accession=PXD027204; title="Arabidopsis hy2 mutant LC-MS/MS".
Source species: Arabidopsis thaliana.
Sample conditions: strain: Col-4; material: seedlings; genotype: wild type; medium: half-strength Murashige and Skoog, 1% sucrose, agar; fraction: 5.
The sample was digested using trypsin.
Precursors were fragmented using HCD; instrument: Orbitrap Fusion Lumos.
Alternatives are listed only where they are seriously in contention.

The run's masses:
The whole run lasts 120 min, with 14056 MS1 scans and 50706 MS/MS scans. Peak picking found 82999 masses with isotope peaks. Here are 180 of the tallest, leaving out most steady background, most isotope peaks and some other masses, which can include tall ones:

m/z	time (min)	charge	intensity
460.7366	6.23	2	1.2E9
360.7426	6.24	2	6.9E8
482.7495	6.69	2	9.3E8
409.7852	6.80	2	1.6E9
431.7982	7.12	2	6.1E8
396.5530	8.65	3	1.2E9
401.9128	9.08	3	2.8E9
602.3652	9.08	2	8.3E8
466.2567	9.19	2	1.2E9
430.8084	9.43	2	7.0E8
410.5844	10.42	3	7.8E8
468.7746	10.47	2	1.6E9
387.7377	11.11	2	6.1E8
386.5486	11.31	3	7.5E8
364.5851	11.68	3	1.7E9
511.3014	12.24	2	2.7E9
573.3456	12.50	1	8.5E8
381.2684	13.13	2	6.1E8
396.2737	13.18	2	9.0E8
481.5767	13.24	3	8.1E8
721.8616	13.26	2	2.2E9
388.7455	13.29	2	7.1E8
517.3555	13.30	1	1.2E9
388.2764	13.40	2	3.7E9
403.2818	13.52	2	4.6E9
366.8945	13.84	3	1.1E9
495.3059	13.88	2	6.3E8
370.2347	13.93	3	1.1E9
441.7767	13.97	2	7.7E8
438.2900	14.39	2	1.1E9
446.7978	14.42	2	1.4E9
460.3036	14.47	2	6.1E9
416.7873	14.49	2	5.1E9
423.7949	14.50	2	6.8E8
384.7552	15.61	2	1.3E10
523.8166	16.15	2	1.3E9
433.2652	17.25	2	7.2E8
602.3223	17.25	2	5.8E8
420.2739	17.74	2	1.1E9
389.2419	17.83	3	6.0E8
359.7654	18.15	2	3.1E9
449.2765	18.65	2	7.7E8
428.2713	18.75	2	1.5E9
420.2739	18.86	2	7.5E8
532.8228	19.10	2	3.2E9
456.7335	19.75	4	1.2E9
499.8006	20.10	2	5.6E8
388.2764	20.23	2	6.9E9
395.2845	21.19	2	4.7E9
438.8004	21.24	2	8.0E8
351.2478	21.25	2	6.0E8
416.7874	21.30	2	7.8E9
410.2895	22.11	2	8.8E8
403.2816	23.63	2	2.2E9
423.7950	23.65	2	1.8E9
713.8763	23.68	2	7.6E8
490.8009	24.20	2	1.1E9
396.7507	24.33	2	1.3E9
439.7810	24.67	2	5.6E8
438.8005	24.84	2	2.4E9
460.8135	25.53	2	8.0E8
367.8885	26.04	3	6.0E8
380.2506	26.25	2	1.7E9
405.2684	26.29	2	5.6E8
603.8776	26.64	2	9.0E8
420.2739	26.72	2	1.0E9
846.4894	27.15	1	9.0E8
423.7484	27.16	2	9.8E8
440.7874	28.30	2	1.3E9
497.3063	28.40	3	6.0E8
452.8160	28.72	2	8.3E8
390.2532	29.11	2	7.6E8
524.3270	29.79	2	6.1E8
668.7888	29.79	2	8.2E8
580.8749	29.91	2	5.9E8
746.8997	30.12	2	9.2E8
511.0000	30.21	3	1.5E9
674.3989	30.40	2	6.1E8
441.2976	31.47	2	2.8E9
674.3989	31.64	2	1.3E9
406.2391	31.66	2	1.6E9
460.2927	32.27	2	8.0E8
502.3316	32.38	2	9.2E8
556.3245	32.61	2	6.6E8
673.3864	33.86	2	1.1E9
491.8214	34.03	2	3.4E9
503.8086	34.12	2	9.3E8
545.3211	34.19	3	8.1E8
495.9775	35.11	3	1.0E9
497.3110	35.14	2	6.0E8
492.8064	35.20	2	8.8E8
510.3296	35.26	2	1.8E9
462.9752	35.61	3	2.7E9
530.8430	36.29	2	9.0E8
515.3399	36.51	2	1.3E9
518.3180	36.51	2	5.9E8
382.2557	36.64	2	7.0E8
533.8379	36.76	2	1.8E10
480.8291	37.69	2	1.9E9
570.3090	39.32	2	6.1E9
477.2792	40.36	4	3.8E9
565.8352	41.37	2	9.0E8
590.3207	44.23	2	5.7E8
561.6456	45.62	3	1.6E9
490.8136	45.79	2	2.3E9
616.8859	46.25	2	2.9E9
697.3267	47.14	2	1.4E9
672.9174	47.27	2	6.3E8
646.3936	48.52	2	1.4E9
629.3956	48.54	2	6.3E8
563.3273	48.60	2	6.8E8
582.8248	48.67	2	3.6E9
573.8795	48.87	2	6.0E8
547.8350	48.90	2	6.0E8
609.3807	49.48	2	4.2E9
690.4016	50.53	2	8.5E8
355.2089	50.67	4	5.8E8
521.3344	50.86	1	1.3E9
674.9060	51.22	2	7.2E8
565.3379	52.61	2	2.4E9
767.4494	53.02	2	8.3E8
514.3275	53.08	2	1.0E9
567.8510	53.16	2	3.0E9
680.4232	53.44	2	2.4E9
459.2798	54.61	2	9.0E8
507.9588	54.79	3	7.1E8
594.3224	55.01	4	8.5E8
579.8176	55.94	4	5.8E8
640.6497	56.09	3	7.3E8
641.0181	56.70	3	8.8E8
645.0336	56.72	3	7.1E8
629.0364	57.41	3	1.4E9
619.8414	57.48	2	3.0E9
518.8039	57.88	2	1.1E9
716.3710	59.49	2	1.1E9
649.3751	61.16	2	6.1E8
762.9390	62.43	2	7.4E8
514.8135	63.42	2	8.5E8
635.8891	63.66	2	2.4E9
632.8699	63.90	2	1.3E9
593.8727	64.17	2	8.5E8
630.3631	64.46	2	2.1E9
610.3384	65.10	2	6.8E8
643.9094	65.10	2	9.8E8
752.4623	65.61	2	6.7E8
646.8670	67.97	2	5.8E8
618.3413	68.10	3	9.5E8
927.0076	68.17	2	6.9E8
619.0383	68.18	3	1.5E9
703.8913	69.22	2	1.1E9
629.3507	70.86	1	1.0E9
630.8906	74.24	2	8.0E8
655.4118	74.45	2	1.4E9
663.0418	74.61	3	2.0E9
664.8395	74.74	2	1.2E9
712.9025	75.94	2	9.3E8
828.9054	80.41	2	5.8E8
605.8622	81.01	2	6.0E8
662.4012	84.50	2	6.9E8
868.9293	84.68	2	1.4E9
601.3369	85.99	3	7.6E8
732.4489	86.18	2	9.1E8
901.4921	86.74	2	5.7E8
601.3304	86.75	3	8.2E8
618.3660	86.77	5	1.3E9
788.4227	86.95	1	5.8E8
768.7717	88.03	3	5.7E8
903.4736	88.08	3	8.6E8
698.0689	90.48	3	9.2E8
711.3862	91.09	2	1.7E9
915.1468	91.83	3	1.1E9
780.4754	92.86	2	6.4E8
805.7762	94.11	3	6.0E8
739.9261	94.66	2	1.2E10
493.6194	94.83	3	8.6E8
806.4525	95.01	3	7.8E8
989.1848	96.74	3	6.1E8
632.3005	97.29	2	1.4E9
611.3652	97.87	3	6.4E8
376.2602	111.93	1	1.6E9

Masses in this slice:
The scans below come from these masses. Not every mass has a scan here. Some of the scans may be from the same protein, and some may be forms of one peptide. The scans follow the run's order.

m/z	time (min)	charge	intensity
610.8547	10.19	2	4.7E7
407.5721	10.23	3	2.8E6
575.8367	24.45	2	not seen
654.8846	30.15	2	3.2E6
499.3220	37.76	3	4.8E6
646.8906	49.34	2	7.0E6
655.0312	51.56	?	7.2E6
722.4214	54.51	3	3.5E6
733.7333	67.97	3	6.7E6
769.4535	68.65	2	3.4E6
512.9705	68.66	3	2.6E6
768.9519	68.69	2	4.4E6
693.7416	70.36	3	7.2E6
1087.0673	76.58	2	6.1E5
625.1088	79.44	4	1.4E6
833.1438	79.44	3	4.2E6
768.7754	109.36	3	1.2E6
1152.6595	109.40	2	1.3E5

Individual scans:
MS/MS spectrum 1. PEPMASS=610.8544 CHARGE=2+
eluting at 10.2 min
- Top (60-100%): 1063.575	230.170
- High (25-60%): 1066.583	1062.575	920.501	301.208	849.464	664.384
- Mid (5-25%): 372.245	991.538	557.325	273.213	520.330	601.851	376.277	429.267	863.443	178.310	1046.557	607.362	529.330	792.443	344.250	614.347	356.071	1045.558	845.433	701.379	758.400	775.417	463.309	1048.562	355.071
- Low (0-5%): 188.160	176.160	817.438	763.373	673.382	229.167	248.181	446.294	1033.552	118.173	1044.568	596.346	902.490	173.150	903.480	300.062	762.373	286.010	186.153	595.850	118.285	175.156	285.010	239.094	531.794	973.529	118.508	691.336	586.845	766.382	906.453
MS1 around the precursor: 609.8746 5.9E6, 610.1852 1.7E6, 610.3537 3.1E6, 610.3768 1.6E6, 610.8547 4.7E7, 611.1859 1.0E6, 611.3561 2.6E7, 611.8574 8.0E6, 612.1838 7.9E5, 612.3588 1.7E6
Peak assignments:
376.28  y1 +K(tmt)
463.31  y2 +S
520.33  y3 +G
607.36  y4 +S
664.38  y5 +G
792.44  y6 +Q
849.46  y7 +G
920.50  y8 +A
301.21  b1 +(tmt)-A
372.25  b2 +A
429.27  b3 +G
557.33  b4 +Q
614.35  b5 +G
701.38  b6 +S
758.40  b7 +G
845.43  b8 +S
775.42  y6-NH3
902.49  y8-H2O
903.48  y8-NH3
273.21  a1
344.25  a2
529.33  a4
673.38  a6
817.44  a8
601.85  p-H2O(2+)
230.17  tag ion
Match: (tmt)-AAGQGSGSK(tmt)
Estimated confidence: secure, 99%
Source protein: phosphoglucomutase (alpha-D-glucose-1,6-bisphosphate-dependent) (At5g17530, A0A1P8BGI7)

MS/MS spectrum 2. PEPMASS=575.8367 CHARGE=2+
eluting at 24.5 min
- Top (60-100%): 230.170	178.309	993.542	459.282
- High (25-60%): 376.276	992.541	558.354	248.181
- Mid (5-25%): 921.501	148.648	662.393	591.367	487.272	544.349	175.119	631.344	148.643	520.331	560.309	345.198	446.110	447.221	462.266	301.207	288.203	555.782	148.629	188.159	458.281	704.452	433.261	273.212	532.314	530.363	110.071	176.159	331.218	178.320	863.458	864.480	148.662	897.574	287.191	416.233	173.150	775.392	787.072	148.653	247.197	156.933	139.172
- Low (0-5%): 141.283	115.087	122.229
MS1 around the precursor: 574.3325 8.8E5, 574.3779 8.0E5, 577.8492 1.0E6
Peak assignments:
376.28  y1 +K(tmt)
520.33  y3 +GS
591.37  y4 +A
704.45  y5 +L
864.48  y6 +C(cam)
287.19  b1 +(tmt)-G
447.22  b2 +C(cam)
560.31  b3 +L
631.34  b4 +A
775.39  b6 +GS
532.31  a3
230.17  tag ion
Match: (tmt)-GC(cam)LAGSK(tmt)
Estimated confidence: secure, 99%
Source protein: Protease Do-like 7 (DEGP7, Q8RY22)

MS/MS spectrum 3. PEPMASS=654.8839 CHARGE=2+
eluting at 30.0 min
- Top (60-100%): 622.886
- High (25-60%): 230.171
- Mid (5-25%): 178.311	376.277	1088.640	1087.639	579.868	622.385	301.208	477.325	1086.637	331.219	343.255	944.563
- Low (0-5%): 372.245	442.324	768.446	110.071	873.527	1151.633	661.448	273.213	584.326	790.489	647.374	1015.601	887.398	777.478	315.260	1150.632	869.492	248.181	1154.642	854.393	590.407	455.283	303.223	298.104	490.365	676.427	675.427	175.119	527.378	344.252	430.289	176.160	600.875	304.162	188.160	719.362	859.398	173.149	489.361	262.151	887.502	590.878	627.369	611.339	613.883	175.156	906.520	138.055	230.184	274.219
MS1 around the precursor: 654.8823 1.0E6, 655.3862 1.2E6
Peak assignments:
376.28  y1 +K(tmt)
477.33  y2 +T
590.41  y3 +I
661.45  y4 +A
790.49  y5 +E
301.21  b1 +(tmt)-A
372.25  b2 +A
719.36  b5 +M(ox)EA
873.53  y6-CH4SO
944.56  y7-CH4SO
455.28  b3-CH4SO
584.33  b4-CH4SO
768.45  b6-CH4SO
869.49  b7-CH4SO
273.21  a1
344.25  a2
622.89  p-CH4SO(2+)
230.17  tag ion
Match: (tmt)-AAM(ox)EAITK(tmt)
Estimated confidence: probable, 90%
Source protein: phosphoglucomutase (alpha-D-glucose-1,6-bisphosphate-dependent) (At5g17530, A0A1P8BGI7)

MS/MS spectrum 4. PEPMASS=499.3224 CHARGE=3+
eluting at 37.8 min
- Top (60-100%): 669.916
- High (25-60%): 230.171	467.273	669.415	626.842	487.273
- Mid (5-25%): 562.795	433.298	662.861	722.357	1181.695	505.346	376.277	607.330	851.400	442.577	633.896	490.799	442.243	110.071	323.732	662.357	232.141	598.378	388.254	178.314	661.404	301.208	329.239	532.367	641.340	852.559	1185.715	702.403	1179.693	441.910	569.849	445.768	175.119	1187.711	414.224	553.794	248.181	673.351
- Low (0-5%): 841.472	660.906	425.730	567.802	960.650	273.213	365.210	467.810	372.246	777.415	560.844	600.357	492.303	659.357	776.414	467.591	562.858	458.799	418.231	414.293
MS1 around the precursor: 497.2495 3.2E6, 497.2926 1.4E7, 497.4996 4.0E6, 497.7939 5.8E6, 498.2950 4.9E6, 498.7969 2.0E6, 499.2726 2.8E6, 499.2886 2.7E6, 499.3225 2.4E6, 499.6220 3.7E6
Peak assignments:
376.28  y1 +K(tmt)
505.35  y4(2+) +IYK(tmt)
562.86  y5(2+) +D
598.38  y6(2+) +A
301.21  b1 +(tmt)-A
372.25  b2 +A
487.27  b3 +D
600.36  b4 +I
560.84  b6(2+) +YK(tmt)
273.21  a1
230.17  tag ion
Match: (tmt)-AADIYK(tmt)K(tmt)
Estimated confidence: probable, 90%
Source protein: phosphoglucomutase (alpha-D-glucose-1,6-bisphosphate-dependent) (At5g17530, A0A1P8BGI7)

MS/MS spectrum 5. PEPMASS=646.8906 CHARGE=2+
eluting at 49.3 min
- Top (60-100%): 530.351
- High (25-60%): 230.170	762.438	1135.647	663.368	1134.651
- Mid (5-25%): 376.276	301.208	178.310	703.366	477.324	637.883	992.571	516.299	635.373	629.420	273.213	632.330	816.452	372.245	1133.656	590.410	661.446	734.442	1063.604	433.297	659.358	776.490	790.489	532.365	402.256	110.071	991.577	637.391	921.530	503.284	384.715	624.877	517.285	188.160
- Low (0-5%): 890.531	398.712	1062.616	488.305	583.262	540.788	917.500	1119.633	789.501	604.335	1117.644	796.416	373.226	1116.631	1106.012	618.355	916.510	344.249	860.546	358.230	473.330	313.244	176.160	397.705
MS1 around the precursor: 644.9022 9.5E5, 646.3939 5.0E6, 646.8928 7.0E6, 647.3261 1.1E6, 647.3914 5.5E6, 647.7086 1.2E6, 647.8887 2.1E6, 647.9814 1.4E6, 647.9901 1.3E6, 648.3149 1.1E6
Compared with scan 3, this peptide measures about 15.99 Da lighter. The peaks in common include that scan's b1, b2, y1, y2, y3, y4 and y5. Moved by the same mass: that scan's b5 to 703.37.
Peak assignments:
376.28  y1 +K(tmt)
477.32  y2 +T
590.41  y3 +I
661.45  y4 +A
790.49  y5 +E
921.53  y6 +M
992.57  y7 +A
301.21  b1 +(tmt)-A
372.25  b2 +A
503.28  b3 +M
632.33  b4 +E
703.37  b5 +A
816.45  b6 +I
917.50  b7 +T
273.21  a1
344.25  a2
604.34  a4
637.88  p-H2O(2+)
230.17  tag ion
Match: (tmt)-AAMEAITK(tmt)
Estimated confidence: probable, 90%
Source protein: phosphoglucomutase (alpha-D-glucose-1,6-bisphosphate-dependent) (At5g17530, A0A1P8BGI7)

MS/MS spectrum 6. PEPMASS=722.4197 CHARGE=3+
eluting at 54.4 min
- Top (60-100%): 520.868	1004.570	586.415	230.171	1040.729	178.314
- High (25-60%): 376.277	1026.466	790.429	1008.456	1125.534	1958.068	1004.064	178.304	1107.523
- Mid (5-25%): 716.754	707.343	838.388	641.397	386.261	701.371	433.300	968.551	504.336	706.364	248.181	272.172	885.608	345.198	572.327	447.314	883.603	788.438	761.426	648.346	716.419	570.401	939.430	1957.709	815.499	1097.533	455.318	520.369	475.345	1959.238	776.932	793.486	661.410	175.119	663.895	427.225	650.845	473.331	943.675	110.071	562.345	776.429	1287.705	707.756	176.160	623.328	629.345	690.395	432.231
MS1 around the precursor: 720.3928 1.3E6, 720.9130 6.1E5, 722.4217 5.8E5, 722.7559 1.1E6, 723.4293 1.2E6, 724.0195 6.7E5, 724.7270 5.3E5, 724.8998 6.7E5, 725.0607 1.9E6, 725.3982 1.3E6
Peak assignments:
376.28  y1 +K(tmt)
586.42  y3 +PL
943.68  y4 +K(tmt)
1040.73  y5 +P
520.87  y5(2+)
570.40  y6(2+) +V
345.20  b1 +(tmt)-D
432.23  b2 +S
707.34  b5 +TSS
838.39  b6 +M
939.43  b7 +T
1026.47  b8 +S
1125.53  b9 +V
790.43  b11(2+) +PK(tmt)
1008.46  b8-H2O
1107.52  b9-H2O
1097.53  a9
716.42  p-H2O(3+)
716.75  p-NH3(3+)
455.32  int PK(tmt)
230.17  tag ion
Match: (tmt)-DSTSSMTSVPK(tmt)PLK(tmt)
Estimated confidence: secure, 99%
Source protein: 26S proteasome non-ATPase regulatory subunit 2 homolog B (RPN1B, Q6XJG8)

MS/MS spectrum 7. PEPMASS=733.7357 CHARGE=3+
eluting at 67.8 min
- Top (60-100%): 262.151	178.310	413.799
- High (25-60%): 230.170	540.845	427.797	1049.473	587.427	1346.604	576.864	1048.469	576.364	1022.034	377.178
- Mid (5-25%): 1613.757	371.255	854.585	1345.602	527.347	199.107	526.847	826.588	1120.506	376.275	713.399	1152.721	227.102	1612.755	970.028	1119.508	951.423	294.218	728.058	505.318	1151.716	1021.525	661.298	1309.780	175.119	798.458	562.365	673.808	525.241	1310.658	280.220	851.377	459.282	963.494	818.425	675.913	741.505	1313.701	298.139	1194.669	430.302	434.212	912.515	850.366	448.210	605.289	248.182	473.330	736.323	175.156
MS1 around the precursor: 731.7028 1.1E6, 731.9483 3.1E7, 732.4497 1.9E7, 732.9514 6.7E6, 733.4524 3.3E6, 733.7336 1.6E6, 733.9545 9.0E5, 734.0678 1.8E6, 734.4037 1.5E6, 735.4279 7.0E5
Peak assignments:
175.12  y1 +R
262.15  y2 +S
377.18  y3 +D
605.29  y5 +LD
736.32  y6 +M
850.37  y7 +N
951.42  y8 +T
1048.47  y9 +P
1119.51  y10 +A
1345.60  y12 +PE
1612.76  y15 +PGL
587.43  b1 +(tmt)-K(tmt)
294.22  b1(2+)
741.51  b3 +PG
371.26  b3(2+)
854.59  b4 +L
427.80  b4(2+)
540.85  b6(2+) +PE
1151.72  b7 +A
576.36  b7(2+)
826.59  a4
728.06  p-NH3(3+)
199.11  int PT
227.10  int PE
298.14  int PEA
230.17  tag ion
576.86  b7(2+) 13C
1049.47  y9 13C
1120.51  y10 13C
1152.72  b7 13C
1613.76  y15 13C
Match: (tmt)-K(tmt)PGLPEAPTNMLDDSR
Estimated confidence: secure, 99%
Source protein: Transmembrane protein (AXX17_At3g50660, A0A178VDT3)

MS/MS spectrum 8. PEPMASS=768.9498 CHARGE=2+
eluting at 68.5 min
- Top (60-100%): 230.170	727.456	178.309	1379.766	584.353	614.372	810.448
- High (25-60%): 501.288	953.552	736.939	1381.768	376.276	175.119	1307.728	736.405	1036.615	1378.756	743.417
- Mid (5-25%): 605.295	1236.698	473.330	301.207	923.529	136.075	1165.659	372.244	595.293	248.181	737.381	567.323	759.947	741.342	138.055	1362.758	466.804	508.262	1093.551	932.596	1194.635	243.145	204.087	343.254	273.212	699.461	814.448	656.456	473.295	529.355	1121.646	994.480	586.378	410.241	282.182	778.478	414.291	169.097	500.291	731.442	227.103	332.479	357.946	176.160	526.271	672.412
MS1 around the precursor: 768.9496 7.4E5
Peak assignments:
175.12  y1 +R
584.35  y5
810.45  y7 +PE
923.53  y8 +L
1036.62  y9 +L
1165.66  y10 +E
1236.70  y11 +A
301.21  b1 +(tmt)-A
372.24  b2 +A
501.29  b3 +E
614.37  b4 +L
727.46  b5 +L
953.55  b7 +PE
1121.65  b9 +PA
567.32  y5-NH3
273.21  a1
473.30  a3
586.38  a4
699.46  a5
759.95  p-H2O(2+)
169.10  int PA
227.10  int PE
282.18  int PAL
410.24  int PALQ
230.17  tag ion
Match: (tmt)-AAELLPEPALQR
Estimated confidence: secure, 99%
Source protein: Protease Do-like 7 (DEGP7, Q8RY22)

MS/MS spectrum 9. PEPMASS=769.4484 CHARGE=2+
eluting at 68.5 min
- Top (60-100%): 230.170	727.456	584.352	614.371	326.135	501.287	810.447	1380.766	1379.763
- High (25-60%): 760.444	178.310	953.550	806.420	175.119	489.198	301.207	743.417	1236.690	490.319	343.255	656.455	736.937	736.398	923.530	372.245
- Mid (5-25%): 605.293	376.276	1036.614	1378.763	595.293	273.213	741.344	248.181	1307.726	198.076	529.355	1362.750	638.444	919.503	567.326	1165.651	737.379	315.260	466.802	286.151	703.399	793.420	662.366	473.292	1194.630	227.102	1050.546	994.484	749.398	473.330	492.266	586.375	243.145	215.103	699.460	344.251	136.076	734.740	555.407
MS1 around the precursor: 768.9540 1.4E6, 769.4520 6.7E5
Peak assignments:
175.12  y1 +R
584.35  y5
810.45  y7 +PE
923.53  y8 +L
1036.61  y9 +L
1165.65  y10 +E
1236.69  y11 +A
301.21  b1 +(tmt)-A
372.25  b2 +A
501.29  b3 +E
614.37  b4 +L
727.46  b5 +L
953.55  b7 +PE
286.15  y2-NH3
567.33  y5-NH3
793.42  y7-NH3
273.21  a1
344.25  a2
473.29  a3
586.38  a4
699.46  a5
760.44  p-NH3(2+)
227.10  int PE
230.17  tag ion
Match: (tmt)-AAELLPEPALQR via the M+1 peak
Estimated confidence: probable, 90%
Source protein: Protease Do-like 7 (DEGP7, Q8RY22)

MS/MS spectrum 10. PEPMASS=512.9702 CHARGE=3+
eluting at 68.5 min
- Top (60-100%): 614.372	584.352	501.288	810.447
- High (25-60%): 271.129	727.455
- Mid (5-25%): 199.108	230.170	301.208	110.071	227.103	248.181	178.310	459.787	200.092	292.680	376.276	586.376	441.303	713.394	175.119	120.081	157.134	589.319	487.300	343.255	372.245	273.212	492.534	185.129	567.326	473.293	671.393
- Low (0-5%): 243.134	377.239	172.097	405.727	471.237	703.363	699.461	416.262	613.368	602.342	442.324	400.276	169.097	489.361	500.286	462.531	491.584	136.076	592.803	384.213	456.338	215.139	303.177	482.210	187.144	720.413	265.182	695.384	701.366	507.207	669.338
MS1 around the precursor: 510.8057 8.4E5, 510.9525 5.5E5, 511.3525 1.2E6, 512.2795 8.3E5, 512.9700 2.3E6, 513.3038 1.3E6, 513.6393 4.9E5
The same neutral mass as scan 8, in a different charge state and at about the same time. Shared peaks include scan 8's b1, b2, b3, b4, b5, y1, y5 and y7.
Peak assignments:
175.12  y1 +R
303.18  y2 +Q
416.26  y3 +L
487.30  y4 +A
584.35  y5 +P
292.68  y5(2+)
713.39  y6 +E
810.45  y7 +P
405.73  y7(2+)
301.21  b1 +(tmt)-A
372.25  b2 +A
501.29  b3 +E
614.37  b4 +L
727.46  b5 +L
567.33  y5-NH3
695.38  y6-H2O
273.21  a1
473.29  a3
586.38  a4
699.46  a5
157.13  int AL-CO
169.10  int PA
185.13  int AL
199.11  int PE-CO
215.14  int EL-CO
227.10  int PE
243.13  int EL
230.17  tag ion
Match: (tmt)-AAELLPEPALQR
Estimated confidence: secure, 99%
Source protein: Protease Do-like 7 (DEGP7, Q8RY22)

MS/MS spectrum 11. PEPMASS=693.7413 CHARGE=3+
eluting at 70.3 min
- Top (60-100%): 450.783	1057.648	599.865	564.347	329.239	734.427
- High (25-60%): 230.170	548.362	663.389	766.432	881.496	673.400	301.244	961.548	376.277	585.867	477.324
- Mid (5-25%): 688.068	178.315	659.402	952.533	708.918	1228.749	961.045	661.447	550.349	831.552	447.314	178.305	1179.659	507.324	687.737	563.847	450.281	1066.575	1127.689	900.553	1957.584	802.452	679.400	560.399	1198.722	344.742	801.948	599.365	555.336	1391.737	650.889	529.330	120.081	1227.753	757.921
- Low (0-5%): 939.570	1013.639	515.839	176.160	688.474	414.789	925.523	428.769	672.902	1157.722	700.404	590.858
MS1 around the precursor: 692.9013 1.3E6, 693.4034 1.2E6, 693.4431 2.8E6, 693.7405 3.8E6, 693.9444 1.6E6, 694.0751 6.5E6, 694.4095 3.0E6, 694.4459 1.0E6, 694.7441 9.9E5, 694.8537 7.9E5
Peak assignments:
376.28  y1 +K(tmt)
477.32  y2 +T
548.36  y3 +A
663.39  y4 +D
734.43  y5 +A
881.50  y6 +F
952.53  y7 +A
1066.58  y8 +N
1179.66  y9 +L
1391.74  y11 +PD
688.47  b2 +(tmt)-K(tmt)T
344.74  b2(2+)
900.55  b4 +PD
450.78  b4(2+)
1013.64  b5 +L
507.32  b5(2+)
1127.69  b6 +N
564.35  b6(2+)
1198.72  b7 +A
599.87  b7(2+)
673.40  b8(2+) +F
708.92  b9(2+) +A
766.43  b10(2+) +D
801.95  b11(2+) +A
555.34  b6-H2O(2+)
590.86  b7-H2O(2+)
700.40  b9-NH3(2+)
757.92  b10-NH3(2+)
687.74  p-H2O(3+)
688.07  p-NH3(3+)
120.08  imm. F
230.17  tag ion
802.45  b11(2+) 13C
Match: (tmt)-K(tmt)TPDLNAFADATK(tmt)
Estimated confidence: secure, 99%
Source protein: Protease Do-like 7 (DEGP7, Q8RY22)

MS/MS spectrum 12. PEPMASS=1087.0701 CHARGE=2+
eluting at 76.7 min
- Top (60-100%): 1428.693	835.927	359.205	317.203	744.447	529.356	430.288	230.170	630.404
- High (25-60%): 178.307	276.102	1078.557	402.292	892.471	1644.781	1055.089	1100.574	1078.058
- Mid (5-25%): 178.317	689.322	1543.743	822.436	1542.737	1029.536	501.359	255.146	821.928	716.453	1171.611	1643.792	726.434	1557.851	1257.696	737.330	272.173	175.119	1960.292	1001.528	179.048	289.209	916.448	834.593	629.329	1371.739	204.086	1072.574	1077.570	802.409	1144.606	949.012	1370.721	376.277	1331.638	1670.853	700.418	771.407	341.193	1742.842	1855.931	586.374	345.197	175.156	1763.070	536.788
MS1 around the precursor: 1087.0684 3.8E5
Peak assignments:
175.12  y1 +R
272.17  y2 +P
359.21  y3 +S
689.32  y7
802.41  y8 +I
916.45  y9 +N
1029.54  y10 +L
1100.57  y11 +A
1171.61  y12 +A
1331.64  y13 +C(cam)
1428.69  y14 +P
1542.74  y15 +N
1643.79  y16 +T
1742.84  y17 +V
1855.93  y18 +I
317.20  b1 +(tmt)-S
430.29  b2 +I
529.36  b3 +V
630.40  b4 +T
744.45  b5 +N
1001.53  b7 +PC(cam)
1072.57  b8 +A
1370.72  b11 +ALN
255.15  y2-NH3
341.19  y3-H2O
726.43  b5-H2O
289.21  a1
402.29  a2
501.36  a3
716.45  a5
1077.57  p-H2O(2+)
1078.06  p-NH3(2+)
230.17  tag ion
1078.56  p-NH3(2+) 13C
1543.74  y15 13C
Match: (tmt)-SIVTNPC(cam)AALNIGSADSPR via the M+1 peak
Estimated confidence: secure, 99%
Source protein: Protease Do-like 7 (DEGP7, Q8RY22)

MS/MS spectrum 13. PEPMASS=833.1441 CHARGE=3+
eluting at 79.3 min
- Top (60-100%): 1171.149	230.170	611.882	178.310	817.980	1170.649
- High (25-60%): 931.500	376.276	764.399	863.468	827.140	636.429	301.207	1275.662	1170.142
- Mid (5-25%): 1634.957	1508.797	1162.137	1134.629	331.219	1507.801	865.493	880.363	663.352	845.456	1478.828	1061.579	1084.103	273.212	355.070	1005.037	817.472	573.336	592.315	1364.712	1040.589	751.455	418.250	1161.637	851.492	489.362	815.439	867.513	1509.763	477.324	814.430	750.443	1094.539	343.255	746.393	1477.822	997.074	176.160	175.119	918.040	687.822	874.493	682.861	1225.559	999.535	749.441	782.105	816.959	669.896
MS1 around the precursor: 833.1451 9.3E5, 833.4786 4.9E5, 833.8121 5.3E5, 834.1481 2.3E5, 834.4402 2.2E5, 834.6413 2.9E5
Peak assignments:
376.28  y1 +K(tmt)
489.36  y2 +L
636.43  y3 +F
751.46  y4 +D
865.49  y5 +N
611.88  y6(2+) +K(tmt)
1634.96  y10
817.98  y10(2+)
867.51  y11(2+) +V
918.04  y12(2+) +T
997.07  y14(2+) +SA
1040.59  y15(2+) +S
1084.10  y16(2+) +S
331.22  b1 +(tmt)-T
418.25  b2 +S
592.32  b4 +SS
663.35  b5 +A
764.40  b6 +T
863.47  b7 +V
1275.66  b11
816.96  b12(2+) +K(tmt)
931.50  b14(2+) +ND
1005.04  b15(2+) +F
1061.58  b16(2+) +L
746.39  b6-H2O
845.46  b7-H2O
827.14  p-H2O(3+)
230.17  tag ion
Match: (tmt)-TSSSATVPSLDK(tmt)NDFLK(tmt)
Estimated confidence: secure, 99%
Source protein: phosphoglucomutase (alpha-D-glucose-1,6-bisphosphate-dependent) (At5g17530, A0A1P8BGI7)

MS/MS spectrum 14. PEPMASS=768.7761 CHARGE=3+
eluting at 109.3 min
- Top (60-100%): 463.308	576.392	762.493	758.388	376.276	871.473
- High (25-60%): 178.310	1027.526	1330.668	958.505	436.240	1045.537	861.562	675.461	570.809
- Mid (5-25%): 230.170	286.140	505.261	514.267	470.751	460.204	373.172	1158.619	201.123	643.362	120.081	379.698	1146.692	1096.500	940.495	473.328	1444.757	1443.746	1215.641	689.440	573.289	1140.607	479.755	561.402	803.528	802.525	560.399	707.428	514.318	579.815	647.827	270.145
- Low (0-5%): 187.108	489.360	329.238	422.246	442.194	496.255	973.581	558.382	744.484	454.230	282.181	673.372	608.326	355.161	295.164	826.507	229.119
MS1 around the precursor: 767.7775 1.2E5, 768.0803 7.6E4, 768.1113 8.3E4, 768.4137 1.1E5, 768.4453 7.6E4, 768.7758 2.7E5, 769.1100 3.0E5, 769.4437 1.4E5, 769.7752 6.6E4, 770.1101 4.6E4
Peak assignments:
376.28  y1 +K(tmt)
463.31  y2 +S
576.39  y3 +L
675.46  y4 +V
762.49  y5 +S
861.56  y6 +V
1146.69  y9 +GDL
329.24  b1 +(tmt)-V
514.32  b3 +AN
643.36  b4 +E
758.39  b5 +D
871.47  b6 +I
958.51  b7 +S
1045.54  b8 +S
1158.62  b9 +L
1215.64  b10 +G
1330.67  b11 +D
1443.75  b12 +L
558.38  y3-H2O
744.48  y5-H2O
940.50  b7-H2O
1027.53  b8-H2O
1140.61  b9-H2O
187.11  int VS
201.12  int IS
229.12  int DI
286.14  int LGD
373.17  int SLGD
230.17  tag ion
1444.76  b12 13C
Match: (tmt)-VANEDISSLGDLVSVLSK(tmt)
Estimated confidence: secure, 99%
Source protein: Protease Do-like 7 (DEGP7, Q8RY22)
Likely co-fragmented peptide: (tmt)-SYGLSDEDFSAVIEALK(tmt) (3+, m/z 768.08): y2 489.36, y3 560.40, y4 689.44, y5 802.53, b8 1096.50

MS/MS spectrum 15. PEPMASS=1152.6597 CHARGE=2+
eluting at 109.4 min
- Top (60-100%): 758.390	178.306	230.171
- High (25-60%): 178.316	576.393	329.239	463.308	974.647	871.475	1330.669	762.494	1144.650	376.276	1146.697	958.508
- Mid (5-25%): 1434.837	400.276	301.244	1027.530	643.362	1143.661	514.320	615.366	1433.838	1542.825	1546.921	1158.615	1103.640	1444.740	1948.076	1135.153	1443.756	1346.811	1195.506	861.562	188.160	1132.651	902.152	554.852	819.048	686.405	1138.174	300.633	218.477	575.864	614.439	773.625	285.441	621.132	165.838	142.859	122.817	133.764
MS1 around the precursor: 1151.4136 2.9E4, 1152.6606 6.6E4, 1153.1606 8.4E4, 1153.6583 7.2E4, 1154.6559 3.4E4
Same neutral mass as scan 14, in a different charge state and at about the same time. Recurring here: that scan's b11, b12, y1, y2, y3, y5, y6 and y9.
Peak assignments:
376.28  y1 +K(tmt)
463.31  y2 +S
576.39  y3 +L
762.49  y5 +SV
861.56  y6 +V
974.65  y7 +L
1146.70  y9 +GD
1346.81  y11 +SL
1433.84  y12 +S
1546.92  y13 +I
329.24  b1 +(tmt)-V
400.28  b2 +A
514.32  b3 +N
643.36  b4 +E
758.39  b5 +D
871.48  b6 +I
958.51  b7 +S
1158.62  b9 +SL
1330.67  b11 +GD
1443.76  b12 +L
1542.83  b13 +V
1027.53  b8-H2O
301.24  a1
615.37  a4
1143.66  p-H2O(2+)
230.17  tag ion
1434.84  y12 13C
Match: (tmt)-VANEDISSLGDLVSVLSK(tmt)
Estimated confidence: secure, 99%
Source protein: Protease Do-like 7 (DEGP7, Q8RY22)

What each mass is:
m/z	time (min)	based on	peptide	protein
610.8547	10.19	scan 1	(tmt)-AAGQGSGSK(tmt)	phosphoglucomutase (alpha-D-glucose-1,6-bisphosphate-dependent) (A0A1P8BGI7)
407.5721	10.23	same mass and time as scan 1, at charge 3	(tmt)-AAGQGSGSK(tmt)	phosphoglucomutase (alpha-D-glucose-1,6-bisphosphate-dependent) (A0A1P8BGI7)
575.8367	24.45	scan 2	(tmt)-GC(cam)LAGSK(tmt)	DEGP7
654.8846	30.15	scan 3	(tmt)-AAM(ox)EAITK(tmt)	phosphoglucomutase (alpha-D-glucose-1,6-bisphosphate-dependent) (A0A1P8BGI7)
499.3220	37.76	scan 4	(tmt)-AADIYK(tmt)K(tmt)	phosphoglucomutase (alpha-D-glucose-1,6-bisphosphate-dependent) (A0A1P8BGI7)
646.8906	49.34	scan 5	(tmt)-AAMEAITK(tmt)	phosphoglucomutase (alpha-D-glucose-1,6-bisphosphate-dependent) (A0A1P8BGI7)
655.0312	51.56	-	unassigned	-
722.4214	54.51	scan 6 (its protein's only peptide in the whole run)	(tmt)-DSTSSMTSVPK(tmt)PLK(tmt)	RPN1B (rests on one peptide)
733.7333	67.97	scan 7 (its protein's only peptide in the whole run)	(tmt)-K(tmt)PGLPEAPTNMLDDSR	Transmembrane protein (A0A178VDT3) (rests on one peptide)
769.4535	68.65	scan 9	(tmt)-AAELLPEPALQR via the M+1 peak	DEGP7
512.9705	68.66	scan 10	(tmt)-AAELLPEPALQR	DEGP7
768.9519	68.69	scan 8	(tmt)-AAELLPEPALQR	DEGP7
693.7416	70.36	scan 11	(tmt)-K(tmt)TPDLNAFADATK(tmt)	DEGP7
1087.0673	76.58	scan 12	(tmt)-SIVTNPC(cam)AALNIGSADSPR via the M+1 peak	DEGP7
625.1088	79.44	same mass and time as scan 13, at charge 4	(tmt)-TSSSATVPSLDK(tmt)NDFLK(tmt)	phosphoglucomutase (alpha-D-glucose-1,6-bisphosphate-dependent) (A0A1P8BGI7)
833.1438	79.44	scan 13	(tmt)-TSSSATVPSLDK(tmt)NDFLK(tmt)	phosphoglucomutase (alpha-D-glucose-1,6-bisphosphate-dependent) (A0A1P8BGI7)
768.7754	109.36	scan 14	(tmt)-VANEDISSLGDLVSVLSK(tmt)	DEGP7
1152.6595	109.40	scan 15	(tmt)-VANEDISSLGDLVSVLSK(tmt)	DEGP7

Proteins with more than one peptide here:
- Scans 1, 3, 4, 5 and 13: 4 peptides of phosphoglucomutase (alpha-D-glucose-1,6-bisphosphate-dependent) (At5g17530, A0A1P8BGI7). These scans cover residues 76-92, 236-242, 338-345 and 480-488 of its 638 residues.
- Scans 2, 8, 9, 10, 11, 12, 14 and 15: 5 peptides of Protease Do-like 7 (DEGP7, Q8RY22). These scans cover residues 428-445, 716-727, 747-765, 898-904 and 1031-1043 of its 1097 residues.